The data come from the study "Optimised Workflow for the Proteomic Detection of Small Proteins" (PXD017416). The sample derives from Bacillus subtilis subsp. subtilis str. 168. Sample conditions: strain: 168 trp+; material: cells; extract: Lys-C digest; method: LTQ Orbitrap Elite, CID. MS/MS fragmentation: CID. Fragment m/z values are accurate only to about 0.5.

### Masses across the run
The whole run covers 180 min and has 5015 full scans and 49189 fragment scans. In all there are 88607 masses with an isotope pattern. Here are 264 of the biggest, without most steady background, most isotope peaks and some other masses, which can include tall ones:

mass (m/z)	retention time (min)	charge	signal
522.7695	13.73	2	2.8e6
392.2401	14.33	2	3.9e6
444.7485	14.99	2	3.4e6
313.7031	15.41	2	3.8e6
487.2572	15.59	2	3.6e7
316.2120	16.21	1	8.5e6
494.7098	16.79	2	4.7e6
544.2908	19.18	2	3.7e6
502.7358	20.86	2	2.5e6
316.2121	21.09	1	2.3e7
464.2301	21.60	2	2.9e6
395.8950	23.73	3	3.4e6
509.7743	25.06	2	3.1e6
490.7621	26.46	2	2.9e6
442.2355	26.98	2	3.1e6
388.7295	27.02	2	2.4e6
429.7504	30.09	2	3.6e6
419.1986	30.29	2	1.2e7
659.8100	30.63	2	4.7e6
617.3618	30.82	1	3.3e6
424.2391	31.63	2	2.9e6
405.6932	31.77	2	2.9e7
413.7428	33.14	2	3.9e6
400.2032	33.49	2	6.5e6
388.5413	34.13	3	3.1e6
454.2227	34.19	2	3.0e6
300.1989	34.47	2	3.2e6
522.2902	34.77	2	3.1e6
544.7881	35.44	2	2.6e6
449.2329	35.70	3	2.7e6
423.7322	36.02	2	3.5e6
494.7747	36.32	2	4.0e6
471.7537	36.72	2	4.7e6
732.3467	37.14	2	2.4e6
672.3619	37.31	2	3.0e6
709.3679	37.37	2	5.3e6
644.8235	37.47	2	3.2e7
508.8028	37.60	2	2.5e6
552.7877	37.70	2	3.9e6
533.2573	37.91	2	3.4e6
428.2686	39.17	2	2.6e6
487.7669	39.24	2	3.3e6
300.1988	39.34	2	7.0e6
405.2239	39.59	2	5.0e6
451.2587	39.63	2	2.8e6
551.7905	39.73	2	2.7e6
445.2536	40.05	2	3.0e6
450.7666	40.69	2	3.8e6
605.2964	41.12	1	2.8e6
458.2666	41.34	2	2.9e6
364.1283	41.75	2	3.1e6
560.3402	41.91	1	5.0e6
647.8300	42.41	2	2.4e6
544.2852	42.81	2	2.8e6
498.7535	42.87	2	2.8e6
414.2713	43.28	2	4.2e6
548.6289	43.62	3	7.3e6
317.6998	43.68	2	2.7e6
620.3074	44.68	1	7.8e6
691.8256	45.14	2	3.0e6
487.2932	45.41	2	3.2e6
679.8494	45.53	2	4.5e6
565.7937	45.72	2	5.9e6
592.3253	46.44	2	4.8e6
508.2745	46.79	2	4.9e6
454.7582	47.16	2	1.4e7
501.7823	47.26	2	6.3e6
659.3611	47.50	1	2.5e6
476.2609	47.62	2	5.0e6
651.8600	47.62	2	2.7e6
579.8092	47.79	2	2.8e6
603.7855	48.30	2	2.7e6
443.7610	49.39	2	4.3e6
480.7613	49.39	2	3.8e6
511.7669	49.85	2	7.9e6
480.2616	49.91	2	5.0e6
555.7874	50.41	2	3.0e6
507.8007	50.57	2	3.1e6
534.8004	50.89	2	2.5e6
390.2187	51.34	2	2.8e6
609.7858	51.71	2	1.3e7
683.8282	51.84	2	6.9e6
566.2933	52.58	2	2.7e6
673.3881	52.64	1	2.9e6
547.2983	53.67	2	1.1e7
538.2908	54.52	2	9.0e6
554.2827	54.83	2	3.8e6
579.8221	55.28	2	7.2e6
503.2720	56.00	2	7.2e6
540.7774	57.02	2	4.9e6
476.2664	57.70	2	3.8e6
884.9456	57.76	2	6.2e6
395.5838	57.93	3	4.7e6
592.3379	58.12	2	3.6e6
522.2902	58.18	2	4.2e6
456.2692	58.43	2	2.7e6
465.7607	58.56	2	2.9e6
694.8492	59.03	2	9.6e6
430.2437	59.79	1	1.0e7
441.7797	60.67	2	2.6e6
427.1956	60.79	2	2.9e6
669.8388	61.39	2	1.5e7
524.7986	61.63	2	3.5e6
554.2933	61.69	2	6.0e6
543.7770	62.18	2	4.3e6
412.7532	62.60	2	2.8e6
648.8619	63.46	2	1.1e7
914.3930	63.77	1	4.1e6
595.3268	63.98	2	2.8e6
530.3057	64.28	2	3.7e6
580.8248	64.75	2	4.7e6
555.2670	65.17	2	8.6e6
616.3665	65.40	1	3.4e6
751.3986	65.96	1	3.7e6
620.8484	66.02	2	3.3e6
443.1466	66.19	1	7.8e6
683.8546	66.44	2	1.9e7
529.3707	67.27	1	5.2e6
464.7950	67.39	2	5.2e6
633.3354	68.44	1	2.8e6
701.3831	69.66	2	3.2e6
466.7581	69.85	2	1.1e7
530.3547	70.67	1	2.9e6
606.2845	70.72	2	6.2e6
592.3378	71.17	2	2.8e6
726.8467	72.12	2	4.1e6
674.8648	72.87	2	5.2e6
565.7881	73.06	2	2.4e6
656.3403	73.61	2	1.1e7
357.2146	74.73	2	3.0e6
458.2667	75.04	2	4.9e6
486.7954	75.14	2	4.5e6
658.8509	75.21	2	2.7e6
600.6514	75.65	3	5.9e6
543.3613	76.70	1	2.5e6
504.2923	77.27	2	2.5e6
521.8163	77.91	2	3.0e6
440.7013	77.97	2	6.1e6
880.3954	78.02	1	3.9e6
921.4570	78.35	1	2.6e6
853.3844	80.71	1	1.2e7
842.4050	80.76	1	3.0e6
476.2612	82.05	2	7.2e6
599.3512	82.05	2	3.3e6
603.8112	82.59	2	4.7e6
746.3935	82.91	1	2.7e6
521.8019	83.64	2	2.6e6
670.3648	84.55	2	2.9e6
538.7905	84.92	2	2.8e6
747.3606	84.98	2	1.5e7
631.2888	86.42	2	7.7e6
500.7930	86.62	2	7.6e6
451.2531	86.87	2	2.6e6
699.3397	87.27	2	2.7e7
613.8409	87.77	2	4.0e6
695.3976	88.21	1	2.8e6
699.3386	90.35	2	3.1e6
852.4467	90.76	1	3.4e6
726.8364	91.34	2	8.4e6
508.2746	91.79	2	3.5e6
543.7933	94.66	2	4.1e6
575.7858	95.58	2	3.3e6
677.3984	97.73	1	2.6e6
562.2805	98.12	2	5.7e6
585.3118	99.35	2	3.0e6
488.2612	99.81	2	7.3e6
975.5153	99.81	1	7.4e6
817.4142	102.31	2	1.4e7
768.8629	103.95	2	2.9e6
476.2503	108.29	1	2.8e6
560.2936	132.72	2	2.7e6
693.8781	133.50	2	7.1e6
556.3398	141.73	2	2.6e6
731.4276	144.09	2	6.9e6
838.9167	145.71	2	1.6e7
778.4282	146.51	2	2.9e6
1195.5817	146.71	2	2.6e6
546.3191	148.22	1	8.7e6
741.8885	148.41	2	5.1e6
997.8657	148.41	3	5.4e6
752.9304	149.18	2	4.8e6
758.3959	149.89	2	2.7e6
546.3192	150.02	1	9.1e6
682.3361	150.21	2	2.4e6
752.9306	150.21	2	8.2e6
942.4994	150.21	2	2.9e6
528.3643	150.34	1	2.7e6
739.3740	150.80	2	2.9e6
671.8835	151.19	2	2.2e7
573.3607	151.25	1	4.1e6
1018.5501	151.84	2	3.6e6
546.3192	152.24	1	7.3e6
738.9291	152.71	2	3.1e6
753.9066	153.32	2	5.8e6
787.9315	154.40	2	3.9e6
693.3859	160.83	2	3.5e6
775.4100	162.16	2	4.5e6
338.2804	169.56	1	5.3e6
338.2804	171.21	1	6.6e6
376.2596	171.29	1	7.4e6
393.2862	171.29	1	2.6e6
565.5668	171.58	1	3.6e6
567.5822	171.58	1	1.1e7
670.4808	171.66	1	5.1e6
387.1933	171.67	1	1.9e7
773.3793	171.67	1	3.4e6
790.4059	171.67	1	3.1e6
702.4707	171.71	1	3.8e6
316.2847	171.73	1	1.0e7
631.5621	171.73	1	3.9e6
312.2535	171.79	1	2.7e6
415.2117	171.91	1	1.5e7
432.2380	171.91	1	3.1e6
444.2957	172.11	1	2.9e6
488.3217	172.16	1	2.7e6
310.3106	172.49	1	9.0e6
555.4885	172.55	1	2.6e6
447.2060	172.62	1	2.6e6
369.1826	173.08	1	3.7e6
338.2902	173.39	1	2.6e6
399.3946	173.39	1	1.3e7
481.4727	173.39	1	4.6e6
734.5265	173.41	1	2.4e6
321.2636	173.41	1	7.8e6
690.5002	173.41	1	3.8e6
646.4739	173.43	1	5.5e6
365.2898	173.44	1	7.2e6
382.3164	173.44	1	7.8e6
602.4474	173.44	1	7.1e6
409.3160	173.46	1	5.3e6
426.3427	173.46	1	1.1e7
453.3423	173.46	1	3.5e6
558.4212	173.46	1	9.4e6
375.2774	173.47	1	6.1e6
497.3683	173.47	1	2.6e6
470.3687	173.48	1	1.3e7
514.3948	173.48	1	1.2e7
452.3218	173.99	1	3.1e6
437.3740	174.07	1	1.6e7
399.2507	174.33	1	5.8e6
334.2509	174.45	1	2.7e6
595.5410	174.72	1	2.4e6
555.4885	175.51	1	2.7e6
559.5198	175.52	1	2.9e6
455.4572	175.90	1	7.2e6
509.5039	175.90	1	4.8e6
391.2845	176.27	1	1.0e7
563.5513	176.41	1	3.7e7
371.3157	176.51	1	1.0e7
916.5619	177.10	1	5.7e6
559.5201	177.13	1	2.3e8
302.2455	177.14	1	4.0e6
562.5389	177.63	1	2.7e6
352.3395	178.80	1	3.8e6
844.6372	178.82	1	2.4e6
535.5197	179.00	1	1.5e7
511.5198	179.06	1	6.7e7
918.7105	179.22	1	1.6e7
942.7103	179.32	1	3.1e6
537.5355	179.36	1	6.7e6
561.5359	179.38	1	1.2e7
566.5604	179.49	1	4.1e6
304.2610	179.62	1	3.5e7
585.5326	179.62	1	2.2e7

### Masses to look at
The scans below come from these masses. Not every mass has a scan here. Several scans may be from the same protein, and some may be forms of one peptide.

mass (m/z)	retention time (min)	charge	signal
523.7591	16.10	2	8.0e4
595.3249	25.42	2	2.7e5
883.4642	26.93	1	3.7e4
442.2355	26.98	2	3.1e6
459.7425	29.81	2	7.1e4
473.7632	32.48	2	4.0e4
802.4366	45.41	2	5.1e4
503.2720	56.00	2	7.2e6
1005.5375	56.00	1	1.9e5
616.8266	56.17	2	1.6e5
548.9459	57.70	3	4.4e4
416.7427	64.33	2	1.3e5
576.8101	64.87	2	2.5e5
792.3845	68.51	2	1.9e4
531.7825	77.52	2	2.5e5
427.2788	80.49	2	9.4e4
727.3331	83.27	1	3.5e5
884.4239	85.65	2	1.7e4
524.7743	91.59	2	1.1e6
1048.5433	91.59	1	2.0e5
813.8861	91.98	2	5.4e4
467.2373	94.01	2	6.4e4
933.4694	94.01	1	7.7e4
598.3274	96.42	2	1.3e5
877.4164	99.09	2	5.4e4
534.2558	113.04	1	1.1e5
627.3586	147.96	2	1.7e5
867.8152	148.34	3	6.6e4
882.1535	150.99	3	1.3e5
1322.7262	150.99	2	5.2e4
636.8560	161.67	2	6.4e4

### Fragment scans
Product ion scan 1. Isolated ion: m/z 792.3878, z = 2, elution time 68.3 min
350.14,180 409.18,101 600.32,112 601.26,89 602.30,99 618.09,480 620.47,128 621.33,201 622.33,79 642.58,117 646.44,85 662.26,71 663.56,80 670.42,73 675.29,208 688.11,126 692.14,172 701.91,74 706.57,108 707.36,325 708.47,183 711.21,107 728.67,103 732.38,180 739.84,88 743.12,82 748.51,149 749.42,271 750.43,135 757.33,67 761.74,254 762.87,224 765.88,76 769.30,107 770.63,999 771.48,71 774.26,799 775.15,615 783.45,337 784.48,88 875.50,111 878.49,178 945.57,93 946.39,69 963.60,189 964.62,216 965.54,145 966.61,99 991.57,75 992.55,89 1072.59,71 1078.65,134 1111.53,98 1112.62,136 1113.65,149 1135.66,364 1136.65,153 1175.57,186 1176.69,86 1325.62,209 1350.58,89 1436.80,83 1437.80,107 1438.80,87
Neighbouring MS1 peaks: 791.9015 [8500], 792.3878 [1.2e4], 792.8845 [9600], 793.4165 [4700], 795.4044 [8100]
Proposed peptide: YADVGSLKEPDFDK
Match probability: 0.90
Peak identities: b3 at 350.14, y3 at 409.18, y11++ at 618.09, y5 at 621.33, y5 isotope at 622.33, y12++ at 675.29, y13-H2O++ at 701.91, y6-H2O at 732.38, precursor-H2O++ at 783.45, y7 at 878.49, b9-H2O at 945.57, b9-H2O isotope at 946.39, b9 at 963.60, y8 at 991.57, y9 at 1078.65, y10 at 1135.66, y10 isotope at 1136.65, b11 at 1175.57, b11 isotope at 1176.69, b13 at 1437.80, b13 isotope at 1438.80

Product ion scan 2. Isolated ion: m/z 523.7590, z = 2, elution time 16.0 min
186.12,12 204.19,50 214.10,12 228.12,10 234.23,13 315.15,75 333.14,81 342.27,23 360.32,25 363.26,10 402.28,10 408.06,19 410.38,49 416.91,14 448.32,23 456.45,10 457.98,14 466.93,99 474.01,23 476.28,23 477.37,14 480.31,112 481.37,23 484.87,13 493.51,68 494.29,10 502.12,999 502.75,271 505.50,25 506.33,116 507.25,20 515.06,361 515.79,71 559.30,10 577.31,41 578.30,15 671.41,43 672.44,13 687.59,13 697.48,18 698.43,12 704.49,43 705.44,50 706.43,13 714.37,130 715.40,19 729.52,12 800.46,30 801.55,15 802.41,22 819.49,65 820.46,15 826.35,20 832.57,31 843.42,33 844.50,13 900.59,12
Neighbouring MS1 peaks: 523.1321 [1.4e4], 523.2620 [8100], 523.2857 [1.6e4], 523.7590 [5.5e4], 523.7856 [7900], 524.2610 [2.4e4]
Proposed peptide: [+43.0058]-ALNKEDEGK
Match probability: 0.85
Peak identities: y2 at 204.19, y3-H2O at 315.15, y3 at 333.14, b3 at 342.27, y7++ at 410.38, y4 at 448.32, y8++ at 466.93, precursor-H2O++ at 515.06, y5 at 577.31, y5 isotope at 578.30, y6 at 705.44, y6 isotope at 706.43, b6 at 714.37, b6 isotope at 715.40, y7-NH3 at 802.41, y7 at 819.49, y7 isotope at 820.46, b7 at 843.42, b7 isotope at 844.50

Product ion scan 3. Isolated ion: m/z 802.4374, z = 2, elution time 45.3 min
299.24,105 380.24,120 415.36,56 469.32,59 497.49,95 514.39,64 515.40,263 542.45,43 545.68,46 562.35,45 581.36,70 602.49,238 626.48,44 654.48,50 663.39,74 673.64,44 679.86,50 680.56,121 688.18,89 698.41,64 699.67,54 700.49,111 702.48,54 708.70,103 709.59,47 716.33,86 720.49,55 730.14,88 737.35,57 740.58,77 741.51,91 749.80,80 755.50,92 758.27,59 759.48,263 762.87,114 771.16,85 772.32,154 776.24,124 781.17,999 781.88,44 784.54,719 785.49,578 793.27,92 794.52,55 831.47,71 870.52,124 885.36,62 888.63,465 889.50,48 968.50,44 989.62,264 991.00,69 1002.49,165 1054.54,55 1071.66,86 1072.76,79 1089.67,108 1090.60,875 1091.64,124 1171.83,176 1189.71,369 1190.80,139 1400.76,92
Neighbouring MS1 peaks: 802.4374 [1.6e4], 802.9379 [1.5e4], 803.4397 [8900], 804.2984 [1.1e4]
Proposed peptide: [+43.0058]-SVGKVTTGTQSPTLGK
Match probability: 0.75
Next best: SVGK[+43.0058]VTTGTQSPTLGK, 0.15
Peak identities under the best match: y3-H2O at 299.24, b4 at 415.36, y5-H2O or b5-NH3 at 497.49, b5 at 514.39, y5 at 515.40, y6 at 602.49, y14++ at 688.18, b7-H2O at 698.41, b7 at 716.33, b8-H2O at 755.50, y8 at 831.47, y9-H2O at 870.52, y9 at 888.63, y9 isotope at 889.50, y10 at 989.62, b10 at 1002.49, b11-H2O at 1071.66, b11 at 1089.67, y11 at 1090.60, y11 isotope at 1091.64, y12 at 1189.71, y12 isotope at 1190.80, b14 at 1400.76

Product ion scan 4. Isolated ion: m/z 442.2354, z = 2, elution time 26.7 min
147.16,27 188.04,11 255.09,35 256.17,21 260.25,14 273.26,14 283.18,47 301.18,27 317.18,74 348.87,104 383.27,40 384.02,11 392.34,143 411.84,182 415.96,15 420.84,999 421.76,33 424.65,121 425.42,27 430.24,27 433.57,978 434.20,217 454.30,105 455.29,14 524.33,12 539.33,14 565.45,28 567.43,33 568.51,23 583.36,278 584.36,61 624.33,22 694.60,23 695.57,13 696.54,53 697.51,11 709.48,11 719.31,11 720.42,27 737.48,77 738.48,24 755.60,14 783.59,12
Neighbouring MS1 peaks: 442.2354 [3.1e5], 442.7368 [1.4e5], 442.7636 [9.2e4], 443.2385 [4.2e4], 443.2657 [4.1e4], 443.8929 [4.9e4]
Proposed peptide: [+43.0058]-GSIEHGLK
Match probability: 0.85
Peak identities: y1 at 147.16, y2 at 260.25, b3-H2O at 283.18, b3 at 301.18, y3 at 317.18, y6++ at 348.87, y7-H2O++ at 383.27, y7++ at 392.34, b4 at 430.24, precursor-H2O++ at 433.57, precursor-NH3++ at 434.20, y4 at 454.30, y4 isotope at 455.29, y5-H2O at 565.45, b5 at 567.43, y5 at 583.36, y5 isotope at 584.36, b6 at 624.33, y6 at 696.54, y6 isotope at 697.51, b7-NH3 at 720.42, b7 at 737.48, b7 isotope at 738.48

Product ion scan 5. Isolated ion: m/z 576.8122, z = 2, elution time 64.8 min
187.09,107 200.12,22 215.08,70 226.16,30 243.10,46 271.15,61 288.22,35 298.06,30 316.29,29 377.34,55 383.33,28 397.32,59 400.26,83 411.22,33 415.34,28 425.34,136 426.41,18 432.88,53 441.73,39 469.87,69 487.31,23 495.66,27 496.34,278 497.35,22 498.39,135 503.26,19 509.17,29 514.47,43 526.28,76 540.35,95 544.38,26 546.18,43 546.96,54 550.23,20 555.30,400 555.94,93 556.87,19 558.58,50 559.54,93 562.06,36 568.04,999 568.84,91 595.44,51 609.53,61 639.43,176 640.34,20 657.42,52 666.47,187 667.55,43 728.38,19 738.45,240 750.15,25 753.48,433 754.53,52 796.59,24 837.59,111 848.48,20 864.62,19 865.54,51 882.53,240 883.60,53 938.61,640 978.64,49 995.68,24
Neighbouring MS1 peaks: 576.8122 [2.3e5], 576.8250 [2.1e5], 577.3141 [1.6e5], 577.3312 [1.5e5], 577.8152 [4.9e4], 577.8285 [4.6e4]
Proposed peptide: [+43.0058]-NIESGIAHIR
Match probability: 0.85
Peak identities: b2 at 271.15, y2 at 288.22, y7++ at 377.34, b3-NH3 at 383.33, b3 at 400.26, y3 at 425.34, y3 isotope at 426.41, b4 at 487.31, y4 at 496.34, y4 isotope at 497.35, y9++ at 498.39, b5-H2O at 526.28, b5 at 544.38, precursor-H2O++ at 568.04, y5 at 609.53, b6-H2O at 639.43, b6 at 657.42, y6 at 666.47, y6 isotope at 667.55, b7 at 728.38, y7 at 753.48, y7 isotope at 754.53, b8-NH3 at 848.48, y8-H2O at 864.62, y8 at 882.53, y8 isotope at 883.60, y9 at 995.68

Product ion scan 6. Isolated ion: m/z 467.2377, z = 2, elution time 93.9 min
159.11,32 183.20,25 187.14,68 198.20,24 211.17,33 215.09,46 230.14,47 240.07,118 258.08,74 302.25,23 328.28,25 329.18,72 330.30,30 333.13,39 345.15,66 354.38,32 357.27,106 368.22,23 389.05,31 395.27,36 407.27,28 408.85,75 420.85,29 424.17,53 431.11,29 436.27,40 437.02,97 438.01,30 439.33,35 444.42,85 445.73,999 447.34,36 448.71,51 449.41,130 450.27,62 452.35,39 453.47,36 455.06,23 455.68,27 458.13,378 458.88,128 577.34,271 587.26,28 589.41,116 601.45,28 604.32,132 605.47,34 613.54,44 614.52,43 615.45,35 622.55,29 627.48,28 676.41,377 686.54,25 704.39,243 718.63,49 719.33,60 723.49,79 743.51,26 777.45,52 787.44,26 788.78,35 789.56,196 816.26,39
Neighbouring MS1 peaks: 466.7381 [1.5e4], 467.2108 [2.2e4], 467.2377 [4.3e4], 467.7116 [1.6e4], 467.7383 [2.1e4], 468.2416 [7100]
Proposed peptide: [+43.0058]-TIVDEWK
Match probability: 0.85
Peak identities: imm W at 159.11, a2 at 230.14, b2-H2O at 240.07, b3 at 357.27, precursor-H2O++ at 458.13, y4 at 577.34, b5 at 601.45, y5 at 676.41, b6 at 787.44, y6 at 789.56

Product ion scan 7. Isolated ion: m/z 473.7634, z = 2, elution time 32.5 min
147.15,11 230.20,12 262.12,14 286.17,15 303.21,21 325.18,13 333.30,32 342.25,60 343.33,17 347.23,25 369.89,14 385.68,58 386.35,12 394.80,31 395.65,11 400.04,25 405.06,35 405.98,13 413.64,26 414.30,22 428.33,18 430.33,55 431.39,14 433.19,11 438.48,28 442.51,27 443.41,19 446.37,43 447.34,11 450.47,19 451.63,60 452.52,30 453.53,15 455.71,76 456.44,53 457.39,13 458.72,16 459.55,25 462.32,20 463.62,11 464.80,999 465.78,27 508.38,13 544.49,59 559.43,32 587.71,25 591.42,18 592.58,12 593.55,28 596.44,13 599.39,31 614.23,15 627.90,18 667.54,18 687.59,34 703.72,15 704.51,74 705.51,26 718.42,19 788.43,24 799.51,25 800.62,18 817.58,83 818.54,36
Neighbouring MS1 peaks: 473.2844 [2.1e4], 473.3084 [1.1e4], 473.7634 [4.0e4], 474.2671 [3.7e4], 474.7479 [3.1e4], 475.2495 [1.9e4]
Proposed peptide: TGTQLLADK
Match probability: 0.99
Peak identities: y3 at 333.30, y4 at 446.37, y4 isotope at 447.34, precursor-H2O++ at 464.80, y5 at 559.43, y6 at 687.59, y7 at 788.43

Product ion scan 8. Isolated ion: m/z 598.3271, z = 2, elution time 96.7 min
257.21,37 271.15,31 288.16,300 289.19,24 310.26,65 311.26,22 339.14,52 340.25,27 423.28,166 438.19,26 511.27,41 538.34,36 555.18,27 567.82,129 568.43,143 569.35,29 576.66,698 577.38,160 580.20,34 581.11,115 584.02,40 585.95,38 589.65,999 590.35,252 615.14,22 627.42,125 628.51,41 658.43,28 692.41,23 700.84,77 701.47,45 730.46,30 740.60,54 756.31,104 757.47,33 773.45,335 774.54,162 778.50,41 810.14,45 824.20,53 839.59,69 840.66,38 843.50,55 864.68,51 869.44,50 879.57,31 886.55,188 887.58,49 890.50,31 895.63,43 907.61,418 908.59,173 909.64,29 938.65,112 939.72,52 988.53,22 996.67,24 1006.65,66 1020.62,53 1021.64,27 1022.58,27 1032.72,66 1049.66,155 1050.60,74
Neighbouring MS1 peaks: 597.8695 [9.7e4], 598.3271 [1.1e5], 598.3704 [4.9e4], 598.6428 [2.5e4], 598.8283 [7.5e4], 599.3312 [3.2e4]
Proposed peptide: [+43.0058]-RTPLFDLYK
Match probability: 0.50
Peak identities: y2 at 310.26, y3 at 423.28, b4 at 511.27, y4 at 538.34, precursor-H2O++ at 589.65, b5 at 658.43, b6 at 773.45, b6 isotope at 774.54, b7-NH3 at 869.44, b7 at 886.55, b7 isotope at 887.58, y7 at 895.63, y8 at 996.67, b8 at 1049.66, b8 isotope at 1050.60

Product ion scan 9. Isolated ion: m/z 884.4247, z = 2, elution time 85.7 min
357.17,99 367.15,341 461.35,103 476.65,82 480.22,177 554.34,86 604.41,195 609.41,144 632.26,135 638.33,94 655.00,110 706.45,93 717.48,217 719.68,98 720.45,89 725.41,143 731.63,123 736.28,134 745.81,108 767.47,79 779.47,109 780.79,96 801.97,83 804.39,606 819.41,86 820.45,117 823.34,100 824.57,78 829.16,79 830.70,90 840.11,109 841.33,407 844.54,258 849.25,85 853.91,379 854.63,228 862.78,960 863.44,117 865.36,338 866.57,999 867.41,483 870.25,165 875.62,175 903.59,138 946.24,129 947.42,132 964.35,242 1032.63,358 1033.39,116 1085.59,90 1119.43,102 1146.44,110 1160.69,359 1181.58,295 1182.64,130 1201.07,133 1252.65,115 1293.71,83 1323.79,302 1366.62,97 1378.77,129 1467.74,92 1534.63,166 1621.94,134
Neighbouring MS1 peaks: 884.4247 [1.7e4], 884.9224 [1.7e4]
Proposed peptide: [+57.0215]-SDNAYQEVSLEQLSK
Match probability: 0.45
Peak identities: b3-NH3 at 357.17, y5 at 604.41, y6 at 717.48, b6 at 736.28, y7 at 804.39, b7 at 865.36, precursor-H2O++ at 875.62, y8 at 903.59, b8-NH3 at 947.42, b8 at 964.35, y9 at 1032.63, y10 at 1160.69, b11 at 1293.71, y11 at 1323.79, b13 at 1534.63, b14 at 1621.94

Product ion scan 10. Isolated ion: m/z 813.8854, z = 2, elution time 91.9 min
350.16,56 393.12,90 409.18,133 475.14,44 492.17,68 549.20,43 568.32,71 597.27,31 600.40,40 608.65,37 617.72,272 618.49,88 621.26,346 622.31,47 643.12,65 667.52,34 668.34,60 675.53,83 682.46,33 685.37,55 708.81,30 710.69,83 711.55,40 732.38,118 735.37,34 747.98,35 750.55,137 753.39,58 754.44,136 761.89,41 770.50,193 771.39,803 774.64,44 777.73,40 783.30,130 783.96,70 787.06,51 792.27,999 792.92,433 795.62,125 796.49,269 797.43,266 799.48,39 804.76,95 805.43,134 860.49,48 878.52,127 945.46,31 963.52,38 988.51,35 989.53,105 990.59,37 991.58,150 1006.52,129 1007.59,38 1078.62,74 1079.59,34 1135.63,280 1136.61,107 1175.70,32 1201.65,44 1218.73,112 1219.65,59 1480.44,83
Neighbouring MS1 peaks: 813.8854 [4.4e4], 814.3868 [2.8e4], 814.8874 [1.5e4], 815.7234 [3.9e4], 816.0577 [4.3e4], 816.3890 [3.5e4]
Relative to scan 1, this peptide measures about 43.00 Da heavier. The peaks in common include that scan's y3, y5, y7, y8, y9, y10 and y12++. Shifted by that mass: scan 1's b3 to 393.12, b9 to 1006.52, b11 to 1218.73.
Proposed peptide: [+43.0058]-YADVGSLKEPDFDK
Match probability: 0.85
Peak identities: b3 at 393.12, y3 at 409.18, b4 at 492.17, b5 at 549.20, y10++ at 568.32, y5 at 621.26, y5 isotope at 622.31, y12++ at 675.53, y6 at 750.55, precursor-H2O++ at 804.76, y7 at 878.52, b9-H2O at 988.51, b9-NH3 at 989.53, b9-NH3 isotope at 990.59, y8 at 991.58, b9 at 1006.52, b9 isotope at 1007.59, y9 at 1078.62, y9 isotope at 1079.59, y10 at 1135.63, y10 isotope at 1136.61, b11-NH3 at 1201.65, b11 at 1218.73, b11 isotope at 1219.65

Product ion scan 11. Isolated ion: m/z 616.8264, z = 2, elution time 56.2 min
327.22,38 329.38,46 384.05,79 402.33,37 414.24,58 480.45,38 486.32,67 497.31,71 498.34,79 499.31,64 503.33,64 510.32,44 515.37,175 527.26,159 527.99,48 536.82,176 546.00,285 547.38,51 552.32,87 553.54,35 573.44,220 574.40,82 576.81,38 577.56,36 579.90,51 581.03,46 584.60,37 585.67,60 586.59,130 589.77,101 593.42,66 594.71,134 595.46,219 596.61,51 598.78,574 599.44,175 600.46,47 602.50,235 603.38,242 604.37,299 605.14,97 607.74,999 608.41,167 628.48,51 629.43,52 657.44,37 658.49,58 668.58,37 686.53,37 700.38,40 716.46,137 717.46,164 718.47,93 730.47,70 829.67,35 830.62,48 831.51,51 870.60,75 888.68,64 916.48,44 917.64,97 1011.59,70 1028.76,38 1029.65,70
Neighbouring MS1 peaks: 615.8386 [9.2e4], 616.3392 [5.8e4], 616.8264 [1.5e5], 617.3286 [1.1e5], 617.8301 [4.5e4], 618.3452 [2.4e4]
Proposed peptide: [+43.0058]-VTTGTQSPTLGK
Match probability: 0.90
Peak identities: b3-H2O at 327.22, b4 at 402.33, y5-H2O at 497.31, y5-NH3 at 498.34, b5 at 503.33, y5 at 515.37, y11++ at 546.00, y6 at 602.50, a6 at 603.38, precursor-H2O++ at 607.74, b7-H2O at 700.38, y7 at 730.47, y8 at 831.51, y9-H2O at 870.60, b9 at 916.48, b10-H2O at 1011.59, b10 at 1029.65

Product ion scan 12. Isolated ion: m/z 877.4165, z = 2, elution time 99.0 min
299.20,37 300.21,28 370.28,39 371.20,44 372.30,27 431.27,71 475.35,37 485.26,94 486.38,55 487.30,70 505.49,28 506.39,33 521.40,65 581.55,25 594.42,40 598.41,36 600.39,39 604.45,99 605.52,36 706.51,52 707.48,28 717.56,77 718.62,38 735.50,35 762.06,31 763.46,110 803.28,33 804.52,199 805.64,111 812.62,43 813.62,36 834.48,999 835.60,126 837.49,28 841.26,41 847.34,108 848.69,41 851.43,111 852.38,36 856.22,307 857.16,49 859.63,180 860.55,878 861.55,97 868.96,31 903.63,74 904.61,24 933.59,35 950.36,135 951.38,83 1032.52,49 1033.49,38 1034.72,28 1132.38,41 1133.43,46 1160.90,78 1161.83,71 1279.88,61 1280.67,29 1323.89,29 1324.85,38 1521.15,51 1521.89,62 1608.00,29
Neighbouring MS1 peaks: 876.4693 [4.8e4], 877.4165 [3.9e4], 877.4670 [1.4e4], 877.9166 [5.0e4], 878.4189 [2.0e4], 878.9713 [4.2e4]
Proposed peptide: [+43.0058]-SDNAYQEVSLEQLSK
Match probability: 0.85
Peak identities: b4 at 431.27, y4 at 475.35, b5 at 594.42, y5 at 604.45, y5 isotope at 605.52, y6 at 717.56, y6 isotope at 718.62, y7 at 804.52, y7 isotope at 805.64, y14++ at 812.62, b7-NH3 at 834.48, b7-NH3 isotope at 835.60, b7 at 851.43, b7 isotope at 852.38, y8 at 903.63, y8 isotope at 904.61, b8-NH3 at 933.59, b8 at 950.36, b8 isotope at 951.38, y11 at 1323.89

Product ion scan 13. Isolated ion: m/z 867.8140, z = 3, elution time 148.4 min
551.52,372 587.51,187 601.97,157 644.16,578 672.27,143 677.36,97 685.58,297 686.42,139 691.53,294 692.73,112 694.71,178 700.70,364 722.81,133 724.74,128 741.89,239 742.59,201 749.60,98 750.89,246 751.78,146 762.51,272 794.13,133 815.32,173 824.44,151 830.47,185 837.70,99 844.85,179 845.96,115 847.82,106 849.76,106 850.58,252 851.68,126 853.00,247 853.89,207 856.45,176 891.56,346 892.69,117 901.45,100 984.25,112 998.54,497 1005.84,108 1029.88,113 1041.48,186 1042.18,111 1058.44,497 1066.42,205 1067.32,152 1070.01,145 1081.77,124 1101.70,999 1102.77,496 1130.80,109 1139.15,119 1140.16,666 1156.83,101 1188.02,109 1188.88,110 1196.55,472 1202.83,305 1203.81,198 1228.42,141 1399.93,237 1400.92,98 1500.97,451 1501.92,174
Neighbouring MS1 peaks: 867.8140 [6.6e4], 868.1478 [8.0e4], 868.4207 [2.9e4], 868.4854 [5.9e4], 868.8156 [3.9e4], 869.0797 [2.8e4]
Proposed peptide: LPLYGQELTRDITPIEAGIGFAVK
Match probability: 0.99
Peak identities: y11++ at 551.52, y12++ at 601.97, b11++ or y18+++ at 644.16, y7 at 691.53, b12++ at 700.70, y8 at 762.51, y15++ at 794.13, y16++ at 844.85, y9 at 891.56, y9 isotope at 892.69, y17++ at 901.45, y19++ at 1029.88, b19++ at 1041.48, y20++ at 1058.44, b20++ at 1070.01, y11 at 1101.70, y11 isotope at 1102.77, y22++ at 1196.55, y12 at 1202.83, y12 isotope at 1203.81, b23++ at 1228.42, b12 at 1399.93, b12 isotope at 1400.92, b13 at 1500.97, b13 isotope at 1501.92

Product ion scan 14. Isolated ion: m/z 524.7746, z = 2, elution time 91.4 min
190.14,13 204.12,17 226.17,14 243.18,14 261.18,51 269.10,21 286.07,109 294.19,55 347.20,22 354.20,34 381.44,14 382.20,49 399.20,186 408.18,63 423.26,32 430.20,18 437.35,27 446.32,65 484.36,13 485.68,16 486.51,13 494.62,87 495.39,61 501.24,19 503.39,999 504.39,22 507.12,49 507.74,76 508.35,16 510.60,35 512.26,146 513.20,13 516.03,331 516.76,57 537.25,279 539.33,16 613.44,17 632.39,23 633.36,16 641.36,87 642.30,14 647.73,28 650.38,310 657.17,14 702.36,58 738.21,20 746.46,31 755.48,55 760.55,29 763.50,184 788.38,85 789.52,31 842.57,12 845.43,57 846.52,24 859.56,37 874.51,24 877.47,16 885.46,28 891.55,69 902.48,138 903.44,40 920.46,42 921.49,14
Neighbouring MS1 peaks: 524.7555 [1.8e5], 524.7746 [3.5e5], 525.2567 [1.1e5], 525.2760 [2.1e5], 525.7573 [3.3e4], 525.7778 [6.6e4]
Proposed peptide: [+43.0058]-NQLINEFK
Match probability: 0.90
Peak identities: b2-NH3 at 269.10, b2 at 286.07, y2 at 294.19, b3-NH3 at 382.20, b3 at 399.20, y3 at 423.26, y7++ at 446.32, b4 at 512.26, b4 isotope at 513.20, precursor-H2O++ at 516.03, y4 at 537.25, y5-H2O at 632.39, y5 at 650.38, y6-NH3 at 746.46, b6 at 755.48, y6 at 763.50, b7-NH3 at 885.46, y7 at 891.55, b7 at 902.48, b7 isotope at 903.44

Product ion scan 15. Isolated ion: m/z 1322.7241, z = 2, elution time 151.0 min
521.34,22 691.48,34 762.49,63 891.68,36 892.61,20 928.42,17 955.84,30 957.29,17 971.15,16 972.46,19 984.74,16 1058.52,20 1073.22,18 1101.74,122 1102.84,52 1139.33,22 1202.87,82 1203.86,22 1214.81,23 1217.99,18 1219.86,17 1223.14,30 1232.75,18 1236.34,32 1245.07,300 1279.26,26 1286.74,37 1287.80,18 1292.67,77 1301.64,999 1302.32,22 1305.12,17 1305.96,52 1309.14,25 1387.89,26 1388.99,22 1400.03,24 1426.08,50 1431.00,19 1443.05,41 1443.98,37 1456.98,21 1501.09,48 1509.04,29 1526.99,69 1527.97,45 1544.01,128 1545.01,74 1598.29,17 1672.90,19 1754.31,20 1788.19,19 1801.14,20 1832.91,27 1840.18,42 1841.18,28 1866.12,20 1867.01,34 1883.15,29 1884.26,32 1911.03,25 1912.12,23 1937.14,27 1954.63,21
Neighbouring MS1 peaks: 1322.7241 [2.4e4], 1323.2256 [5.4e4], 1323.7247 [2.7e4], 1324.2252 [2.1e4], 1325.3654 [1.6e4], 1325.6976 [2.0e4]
Relative to scan 13, this peptide measures about 43.01 Da heavier. Recurring here: scan 13's y7, y8, y9, y11 and y12. Shifted by that mass: scan 13's b12 to 1443.05, b13 to 1544.01.
Proposed peptide: [+43.0058]-LPLYGQELTRDITPIEAGIGFAVK
Match probability: 0.85
Peak identities: y5 at 521.34, y7 at 691.48, y8 at 762.49, y9 at 891.68, y9 isotope at 892.61, y11 at 1101.74, y11 isotope at 1102.84, y12 at 1202.87, y12 isotope at 1203.86, b10 at 1214.81, y23++ at 1245.07, a11 at 1301.64, b12-NH3 at 1426.08, b12 at 1443.05, b12 isotope at 1443.98, b13-NH3 at 1526.99, b13-NH3 isotope at 1527.97, b13 at 1544.01, b13 isotope at 1545.01, b15 at 1754.31, y17 at 1801.14, b16-NH3 at 1866.12, b16 at 1883.15, b16 isotope at 1884.26, b17-NH3 at 1937.14

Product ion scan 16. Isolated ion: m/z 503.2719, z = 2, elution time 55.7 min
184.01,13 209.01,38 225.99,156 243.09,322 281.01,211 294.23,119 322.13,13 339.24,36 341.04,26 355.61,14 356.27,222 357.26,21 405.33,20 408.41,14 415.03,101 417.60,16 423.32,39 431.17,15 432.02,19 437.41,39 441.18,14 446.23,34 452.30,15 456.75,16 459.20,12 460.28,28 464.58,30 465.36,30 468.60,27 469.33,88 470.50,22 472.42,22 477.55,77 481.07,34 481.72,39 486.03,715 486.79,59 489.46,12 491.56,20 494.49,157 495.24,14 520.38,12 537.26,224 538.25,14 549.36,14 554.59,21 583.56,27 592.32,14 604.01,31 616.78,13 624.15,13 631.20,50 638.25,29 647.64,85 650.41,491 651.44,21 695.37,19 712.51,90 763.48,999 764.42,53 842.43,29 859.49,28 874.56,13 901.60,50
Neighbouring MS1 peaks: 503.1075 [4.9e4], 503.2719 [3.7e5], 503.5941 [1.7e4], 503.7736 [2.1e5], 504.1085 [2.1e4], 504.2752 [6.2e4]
Compared with scan 14, this peptide measures about 43.01 Da lighter. The peaks in common include scan 14's y2, y3, y4, y5 and y6. Shifted by that mass: scan 14's b2 to 243.09, b3 to 356.27, b4 to 469.33, b6 to 712.51, b7 to 859.49.
Proposed peptide: NQLINEFK
Match probability: 0.99
Peak identities: b2-NH3 at 225.99, b2 at 243.09, y2 at 294.23, b3-NH3 at 339.24, b3 at 356.27, b3 isotope at 357.26, y3 at 423.32, b4 at 469.33, b4 isotope at 470.50, precursor-H2O++ at 494.49, y4 at 537.26, y4 isotope at 538.25, y5 at 650.41, y5 isotope at 651.44, b6 at 712.51, y6 at 763.48, y6 isotope at 764.42, b7-NH3 at 842.43, b7 at 859.49

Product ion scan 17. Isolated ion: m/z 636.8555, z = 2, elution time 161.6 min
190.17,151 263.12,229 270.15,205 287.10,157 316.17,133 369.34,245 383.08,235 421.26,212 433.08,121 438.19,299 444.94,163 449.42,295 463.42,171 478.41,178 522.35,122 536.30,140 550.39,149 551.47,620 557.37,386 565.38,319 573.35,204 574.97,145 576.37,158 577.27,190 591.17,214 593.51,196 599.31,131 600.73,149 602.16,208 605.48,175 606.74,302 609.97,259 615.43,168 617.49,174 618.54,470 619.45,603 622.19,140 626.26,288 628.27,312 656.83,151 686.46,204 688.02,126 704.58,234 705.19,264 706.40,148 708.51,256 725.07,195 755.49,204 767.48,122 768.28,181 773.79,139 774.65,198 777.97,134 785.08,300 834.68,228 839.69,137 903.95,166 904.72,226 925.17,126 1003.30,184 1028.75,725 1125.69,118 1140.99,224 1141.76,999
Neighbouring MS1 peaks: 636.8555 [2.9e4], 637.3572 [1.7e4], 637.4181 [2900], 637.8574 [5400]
Proposed peptide: [+43.0058]-ILVSLSENEIL
Match probability: 0.90
Peak identities: b2 at 270.15, b3 at 369.34, b5-H2O at 551.47, y5 at 617.49, precursor-H2O++ at 628.27, y6-H2O at 686.46, y6 at 704.58, y8 at 904.72, b9 at 1028.75, b10 at 1141.76

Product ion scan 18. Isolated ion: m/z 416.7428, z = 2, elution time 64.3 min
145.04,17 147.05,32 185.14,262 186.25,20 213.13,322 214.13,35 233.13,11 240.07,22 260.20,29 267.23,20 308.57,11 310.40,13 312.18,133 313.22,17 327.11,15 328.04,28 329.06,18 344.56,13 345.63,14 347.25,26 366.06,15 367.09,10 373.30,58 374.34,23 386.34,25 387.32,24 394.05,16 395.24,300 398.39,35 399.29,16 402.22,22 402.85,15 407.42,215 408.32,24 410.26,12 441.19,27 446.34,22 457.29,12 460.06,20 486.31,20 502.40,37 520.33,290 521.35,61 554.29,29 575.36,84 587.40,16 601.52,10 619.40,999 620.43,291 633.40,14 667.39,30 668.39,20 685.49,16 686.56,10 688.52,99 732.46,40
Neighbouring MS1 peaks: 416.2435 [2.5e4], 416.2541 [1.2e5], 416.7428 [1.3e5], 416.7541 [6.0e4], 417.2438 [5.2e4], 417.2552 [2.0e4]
Proposed peptide: [+43.0058]-TLEVTVK
Match probability: 0.40
Peak identities: y1 at 147.05, b2-H2O at 240.07, y3 at 347.25, precursor-H2O++ at 407.42, y4 at 446.34, y5 at 575.36, y6 at 688.52

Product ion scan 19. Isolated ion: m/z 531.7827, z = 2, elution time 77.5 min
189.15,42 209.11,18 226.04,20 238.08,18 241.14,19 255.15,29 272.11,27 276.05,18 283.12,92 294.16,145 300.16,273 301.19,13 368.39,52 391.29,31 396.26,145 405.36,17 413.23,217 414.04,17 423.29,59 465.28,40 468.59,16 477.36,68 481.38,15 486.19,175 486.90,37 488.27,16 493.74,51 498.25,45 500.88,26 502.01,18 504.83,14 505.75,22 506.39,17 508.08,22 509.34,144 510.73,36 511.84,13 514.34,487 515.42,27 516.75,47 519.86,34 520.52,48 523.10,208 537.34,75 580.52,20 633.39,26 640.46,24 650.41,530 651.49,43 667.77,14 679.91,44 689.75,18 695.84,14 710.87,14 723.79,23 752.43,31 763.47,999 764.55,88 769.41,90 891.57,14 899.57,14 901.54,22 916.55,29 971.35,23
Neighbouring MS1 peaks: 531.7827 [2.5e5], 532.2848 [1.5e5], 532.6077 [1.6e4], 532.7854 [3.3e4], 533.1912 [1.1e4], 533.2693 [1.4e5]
Relative to scan 16, this peptide measures about 57.02 Da heavier. The peaks in common include scan 16's y2, y3, y4, y5 and y6. Shifted by that mass: scan 16's b2 to 300.16, b3 to 413.23, b6 to 769.41, b7 to 916.55.
Proposed peptide: [+57.0215]-NQLINEFK
Match probability: 0.75
Peak identities: a2 at 272.11, b2-NH3 at 283.12, y2 at 294.16, b2 at 300.16, b3-NH3 at 396.26, b3 at 413.23, b3 isotope at 414.04, y3 at 423.29, b4-NH3 at 509.34, precursor-H2O++ at 523.10, y4 at 537.34, y5-NH3 at 633.39, b5 at 640.46, y5 at 650.41, y5 isotope at 651.49, b6-NH3 at 752.43, y6 at 763.47, y6 isotope at 764.55, b6 at 769.41, b7 at 916.55

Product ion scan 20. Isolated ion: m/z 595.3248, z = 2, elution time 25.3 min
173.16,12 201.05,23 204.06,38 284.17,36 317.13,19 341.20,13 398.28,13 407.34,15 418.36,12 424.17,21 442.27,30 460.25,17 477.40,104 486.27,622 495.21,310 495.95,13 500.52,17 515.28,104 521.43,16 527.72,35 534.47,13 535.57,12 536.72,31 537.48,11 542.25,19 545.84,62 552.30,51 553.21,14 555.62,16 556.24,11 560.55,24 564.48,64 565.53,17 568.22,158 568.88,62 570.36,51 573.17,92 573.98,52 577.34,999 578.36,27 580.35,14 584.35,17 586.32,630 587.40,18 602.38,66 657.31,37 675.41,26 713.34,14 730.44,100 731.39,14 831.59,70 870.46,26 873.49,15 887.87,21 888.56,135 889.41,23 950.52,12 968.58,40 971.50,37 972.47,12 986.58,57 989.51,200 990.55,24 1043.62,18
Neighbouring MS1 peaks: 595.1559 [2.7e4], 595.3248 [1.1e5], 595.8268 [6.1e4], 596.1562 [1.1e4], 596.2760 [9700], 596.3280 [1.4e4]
Against scan 11, the neutral mass is about 43.00 Da lighter. Shared peaks include that scan's y5, y6, y7, y8 and y11++. Moved by the same mass: scan 11's b10 to 986.58.
Proposed peptide: VTTGTQSPTLGK
Match probability: 0.99
Peak identities: b2 at 201.05, y2 at 204.06, b3-H2O at 284.17, b5-H2O at 442.27, y10-H2O++ at 486.27, y10++ at 495.21, y5 at 515.28, y11++ at 545.84, b6-H2O at 570.36, precursor-H2O++ at 586.32, y6 at 602.38, b7-H2O at 657.31, b7 at 675.41, y7 at 730.44, y7 isotope at 731.39, y8 at 831.59, y9-H2O at 870.46, y9 at 888.56, y9 isotope at 889.41, b10-H2O at 968.58, y10-H2O at 971.50, b10 at 986.58, y10 at 989.51, y10 isotope at 990.55

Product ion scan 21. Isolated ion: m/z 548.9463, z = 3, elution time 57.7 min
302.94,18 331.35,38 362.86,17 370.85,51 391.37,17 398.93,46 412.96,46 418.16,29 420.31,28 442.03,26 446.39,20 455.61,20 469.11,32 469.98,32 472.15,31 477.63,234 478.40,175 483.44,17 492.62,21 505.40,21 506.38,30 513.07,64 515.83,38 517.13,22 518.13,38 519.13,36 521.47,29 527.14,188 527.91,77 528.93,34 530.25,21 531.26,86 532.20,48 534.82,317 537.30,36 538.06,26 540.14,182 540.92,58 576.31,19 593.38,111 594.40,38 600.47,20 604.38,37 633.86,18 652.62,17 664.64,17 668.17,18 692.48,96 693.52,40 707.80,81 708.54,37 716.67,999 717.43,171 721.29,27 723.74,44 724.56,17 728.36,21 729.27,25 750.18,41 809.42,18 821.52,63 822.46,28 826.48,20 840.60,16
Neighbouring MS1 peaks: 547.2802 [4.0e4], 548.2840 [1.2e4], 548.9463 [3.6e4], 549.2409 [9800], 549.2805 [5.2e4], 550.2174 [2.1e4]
Proposed peptide: [+43.0058]-GIPRHGYEVFQNGK
Match probability: 0.85
Peak identities: y4 at 446.39, b8++ at 477.63, b9++ at 527.14, y5 at 593.38, y5 isotope at 594.40, b5 at 604.38, y6 at 692.48, y6 isotope at 693.52, y12-H2O++ or y12-NH3++ at 707.80, y12++ at 716.67, y7 at 821.52, y7 isotope at 822.46

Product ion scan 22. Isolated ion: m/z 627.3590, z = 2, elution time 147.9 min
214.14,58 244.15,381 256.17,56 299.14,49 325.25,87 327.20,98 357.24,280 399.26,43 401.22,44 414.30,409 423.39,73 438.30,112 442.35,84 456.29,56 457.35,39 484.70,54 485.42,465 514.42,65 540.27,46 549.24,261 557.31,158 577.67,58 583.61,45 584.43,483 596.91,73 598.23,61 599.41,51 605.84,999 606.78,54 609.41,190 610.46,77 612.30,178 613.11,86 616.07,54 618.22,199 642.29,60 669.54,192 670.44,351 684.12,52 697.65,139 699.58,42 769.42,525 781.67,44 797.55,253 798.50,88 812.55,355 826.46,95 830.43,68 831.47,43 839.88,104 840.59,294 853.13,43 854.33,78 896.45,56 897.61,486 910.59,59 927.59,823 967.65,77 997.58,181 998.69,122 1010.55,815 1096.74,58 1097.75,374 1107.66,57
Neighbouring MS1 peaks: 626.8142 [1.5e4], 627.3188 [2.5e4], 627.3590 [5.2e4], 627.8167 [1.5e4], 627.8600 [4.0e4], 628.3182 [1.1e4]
Proposed peptide: [+43.0058]-LGLDDIVAGLPK
Match probability: 0.90
Peak identities: b2 at 214.14, y2 at 244.15, a3 at 299.14, b3 at 327.20, y3 at 357.24, y4 at 414.30, b4 at 442.35, y5 at 485.42, y11++ at 549.24, b5 at 557.31, y6 at 584.43, precursor-H2O++ at 618.22, b6 at 670.44, y7 at 697.65, b7 at 769.42, y8 at 812.55, b8 at 840.59, b9 at 897.61, y9-NH3 at 910.59, y9 at 927.59, b10 at 1010.55, y11 at 1097.75, b11 at 1107.66

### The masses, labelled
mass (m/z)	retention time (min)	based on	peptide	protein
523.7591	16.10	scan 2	[+43.0058]-ALNKEDEGK	yfmC
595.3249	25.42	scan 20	VTTGTQSPTLGK	gcvT
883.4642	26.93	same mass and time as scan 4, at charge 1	[+43.0058]-GSIEHGLK	rpsK
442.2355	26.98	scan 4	[+43.0058]-GSIEHGLK	rpsK
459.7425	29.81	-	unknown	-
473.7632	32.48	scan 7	TGTQLLADK	ccpN
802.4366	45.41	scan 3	[+43.0058]-SVGKVTTGTQSPTLGK (site uncertain)	gcvT
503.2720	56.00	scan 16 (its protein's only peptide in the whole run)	NQLINEFK	rpsO (rests on one peptide)
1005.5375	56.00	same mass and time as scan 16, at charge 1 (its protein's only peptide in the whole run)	NQLINEFK	rpsO (rests on one peptide)
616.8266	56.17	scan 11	[+43.0058]-VTTGTQSPTLGK	gcvT
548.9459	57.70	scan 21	[+43.0058]-GIPRHGYEVFQNGK	gcvT
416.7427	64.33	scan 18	[+43.0058]-TLEVTVK (only a guess)	rpsK, if the peptide is right
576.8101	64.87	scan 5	[+43.0058]-NIESGIAHIR	rpsK
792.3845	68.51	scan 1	YADVGSLKEPDFDK	yclQ
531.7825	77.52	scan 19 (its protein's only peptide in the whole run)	[+57.0215]-NQLINEFK (uncertain)	rpsO, if the peptide is right (rests on one peptide)
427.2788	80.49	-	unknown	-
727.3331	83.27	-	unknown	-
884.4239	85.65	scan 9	[+57.0215]-SDNAYQEVSLEQLSK (only a guess)	yfmC, if the peptide is right
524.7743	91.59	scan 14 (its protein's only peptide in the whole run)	[+43.0058]-NQLINEFK	rpsO (rests on one peptide)
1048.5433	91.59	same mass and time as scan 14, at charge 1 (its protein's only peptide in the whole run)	[+43.0058]-NQLINEFK	rpsO (rests on one peptide)
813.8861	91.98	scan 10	[+43.0058]-YADVGSLKEPDFDK	yclQ
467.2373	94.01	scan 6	[+43.0058]-TIVDEWK	yfmC
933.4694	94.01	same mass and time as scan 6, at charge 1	[+43.0058]-TIVDEWK	yfmC
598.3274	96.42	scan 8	[+43.0058]-RTPLFDLYK (only a guess)	gcvT, if the peptide is right
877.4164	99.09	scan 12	[+43.0058]-SDNAYQEVSLEQLSK	yfmC
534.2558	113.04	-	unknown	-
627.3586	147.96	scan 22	[+43.0058]-LGLDDIVAGLPK	yclQ
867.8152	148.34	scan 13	LPLYGQELTRDITPIEAGIGFAVK	gcvT
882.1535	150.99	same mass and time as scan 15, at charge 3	[+43.0058]-LPLYGQELTRDITPIEAGIGFAVK	gcvT
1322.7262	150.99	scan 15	[+43.0058]-LPLYGQELTRDITPIEAGIGFAVK	gcvT
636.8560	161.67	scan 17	[+43.0058]-ILVSLSENEIL	ccpN

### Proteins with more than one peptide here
- Scans 1, 10 and 22: 2 peptides of Petrobactin-binding protein YclQ (yclQ, P94421). These scans cover residues 71-82 and 97-110 of its 317 residues.
- Scans 2, 6 and 12: 3 peptides of Fe(3+)-citrate-binding protein YfmC (yfmC, O34348). These scans cover residues 166-174, 233-247 and 262-268 of its 315 residues. Scan 9 may belong here too.
- Scans 3, 11, 13, 15, 20 and 21: 4 peptides of Aminomethyltransferase (gcvT, P54378). These scans cover residues 237-260 and 294-323 of its 362 residues. Scan 8 may belong here too.
- Scans 4 and 5: 2 peptides of Small ribosomal subunit protein uS11 (rpsK, P04969). These scans cover residues 17-26 and 75-82 of its 131 residues. Scan 18 may belong here too.
- Scans 7 and 17: 2 peptides of Transcriptional repressor CcpN (ccpN, O34994). These scans cover residues 66-74 and 202-212 of its 212 residues.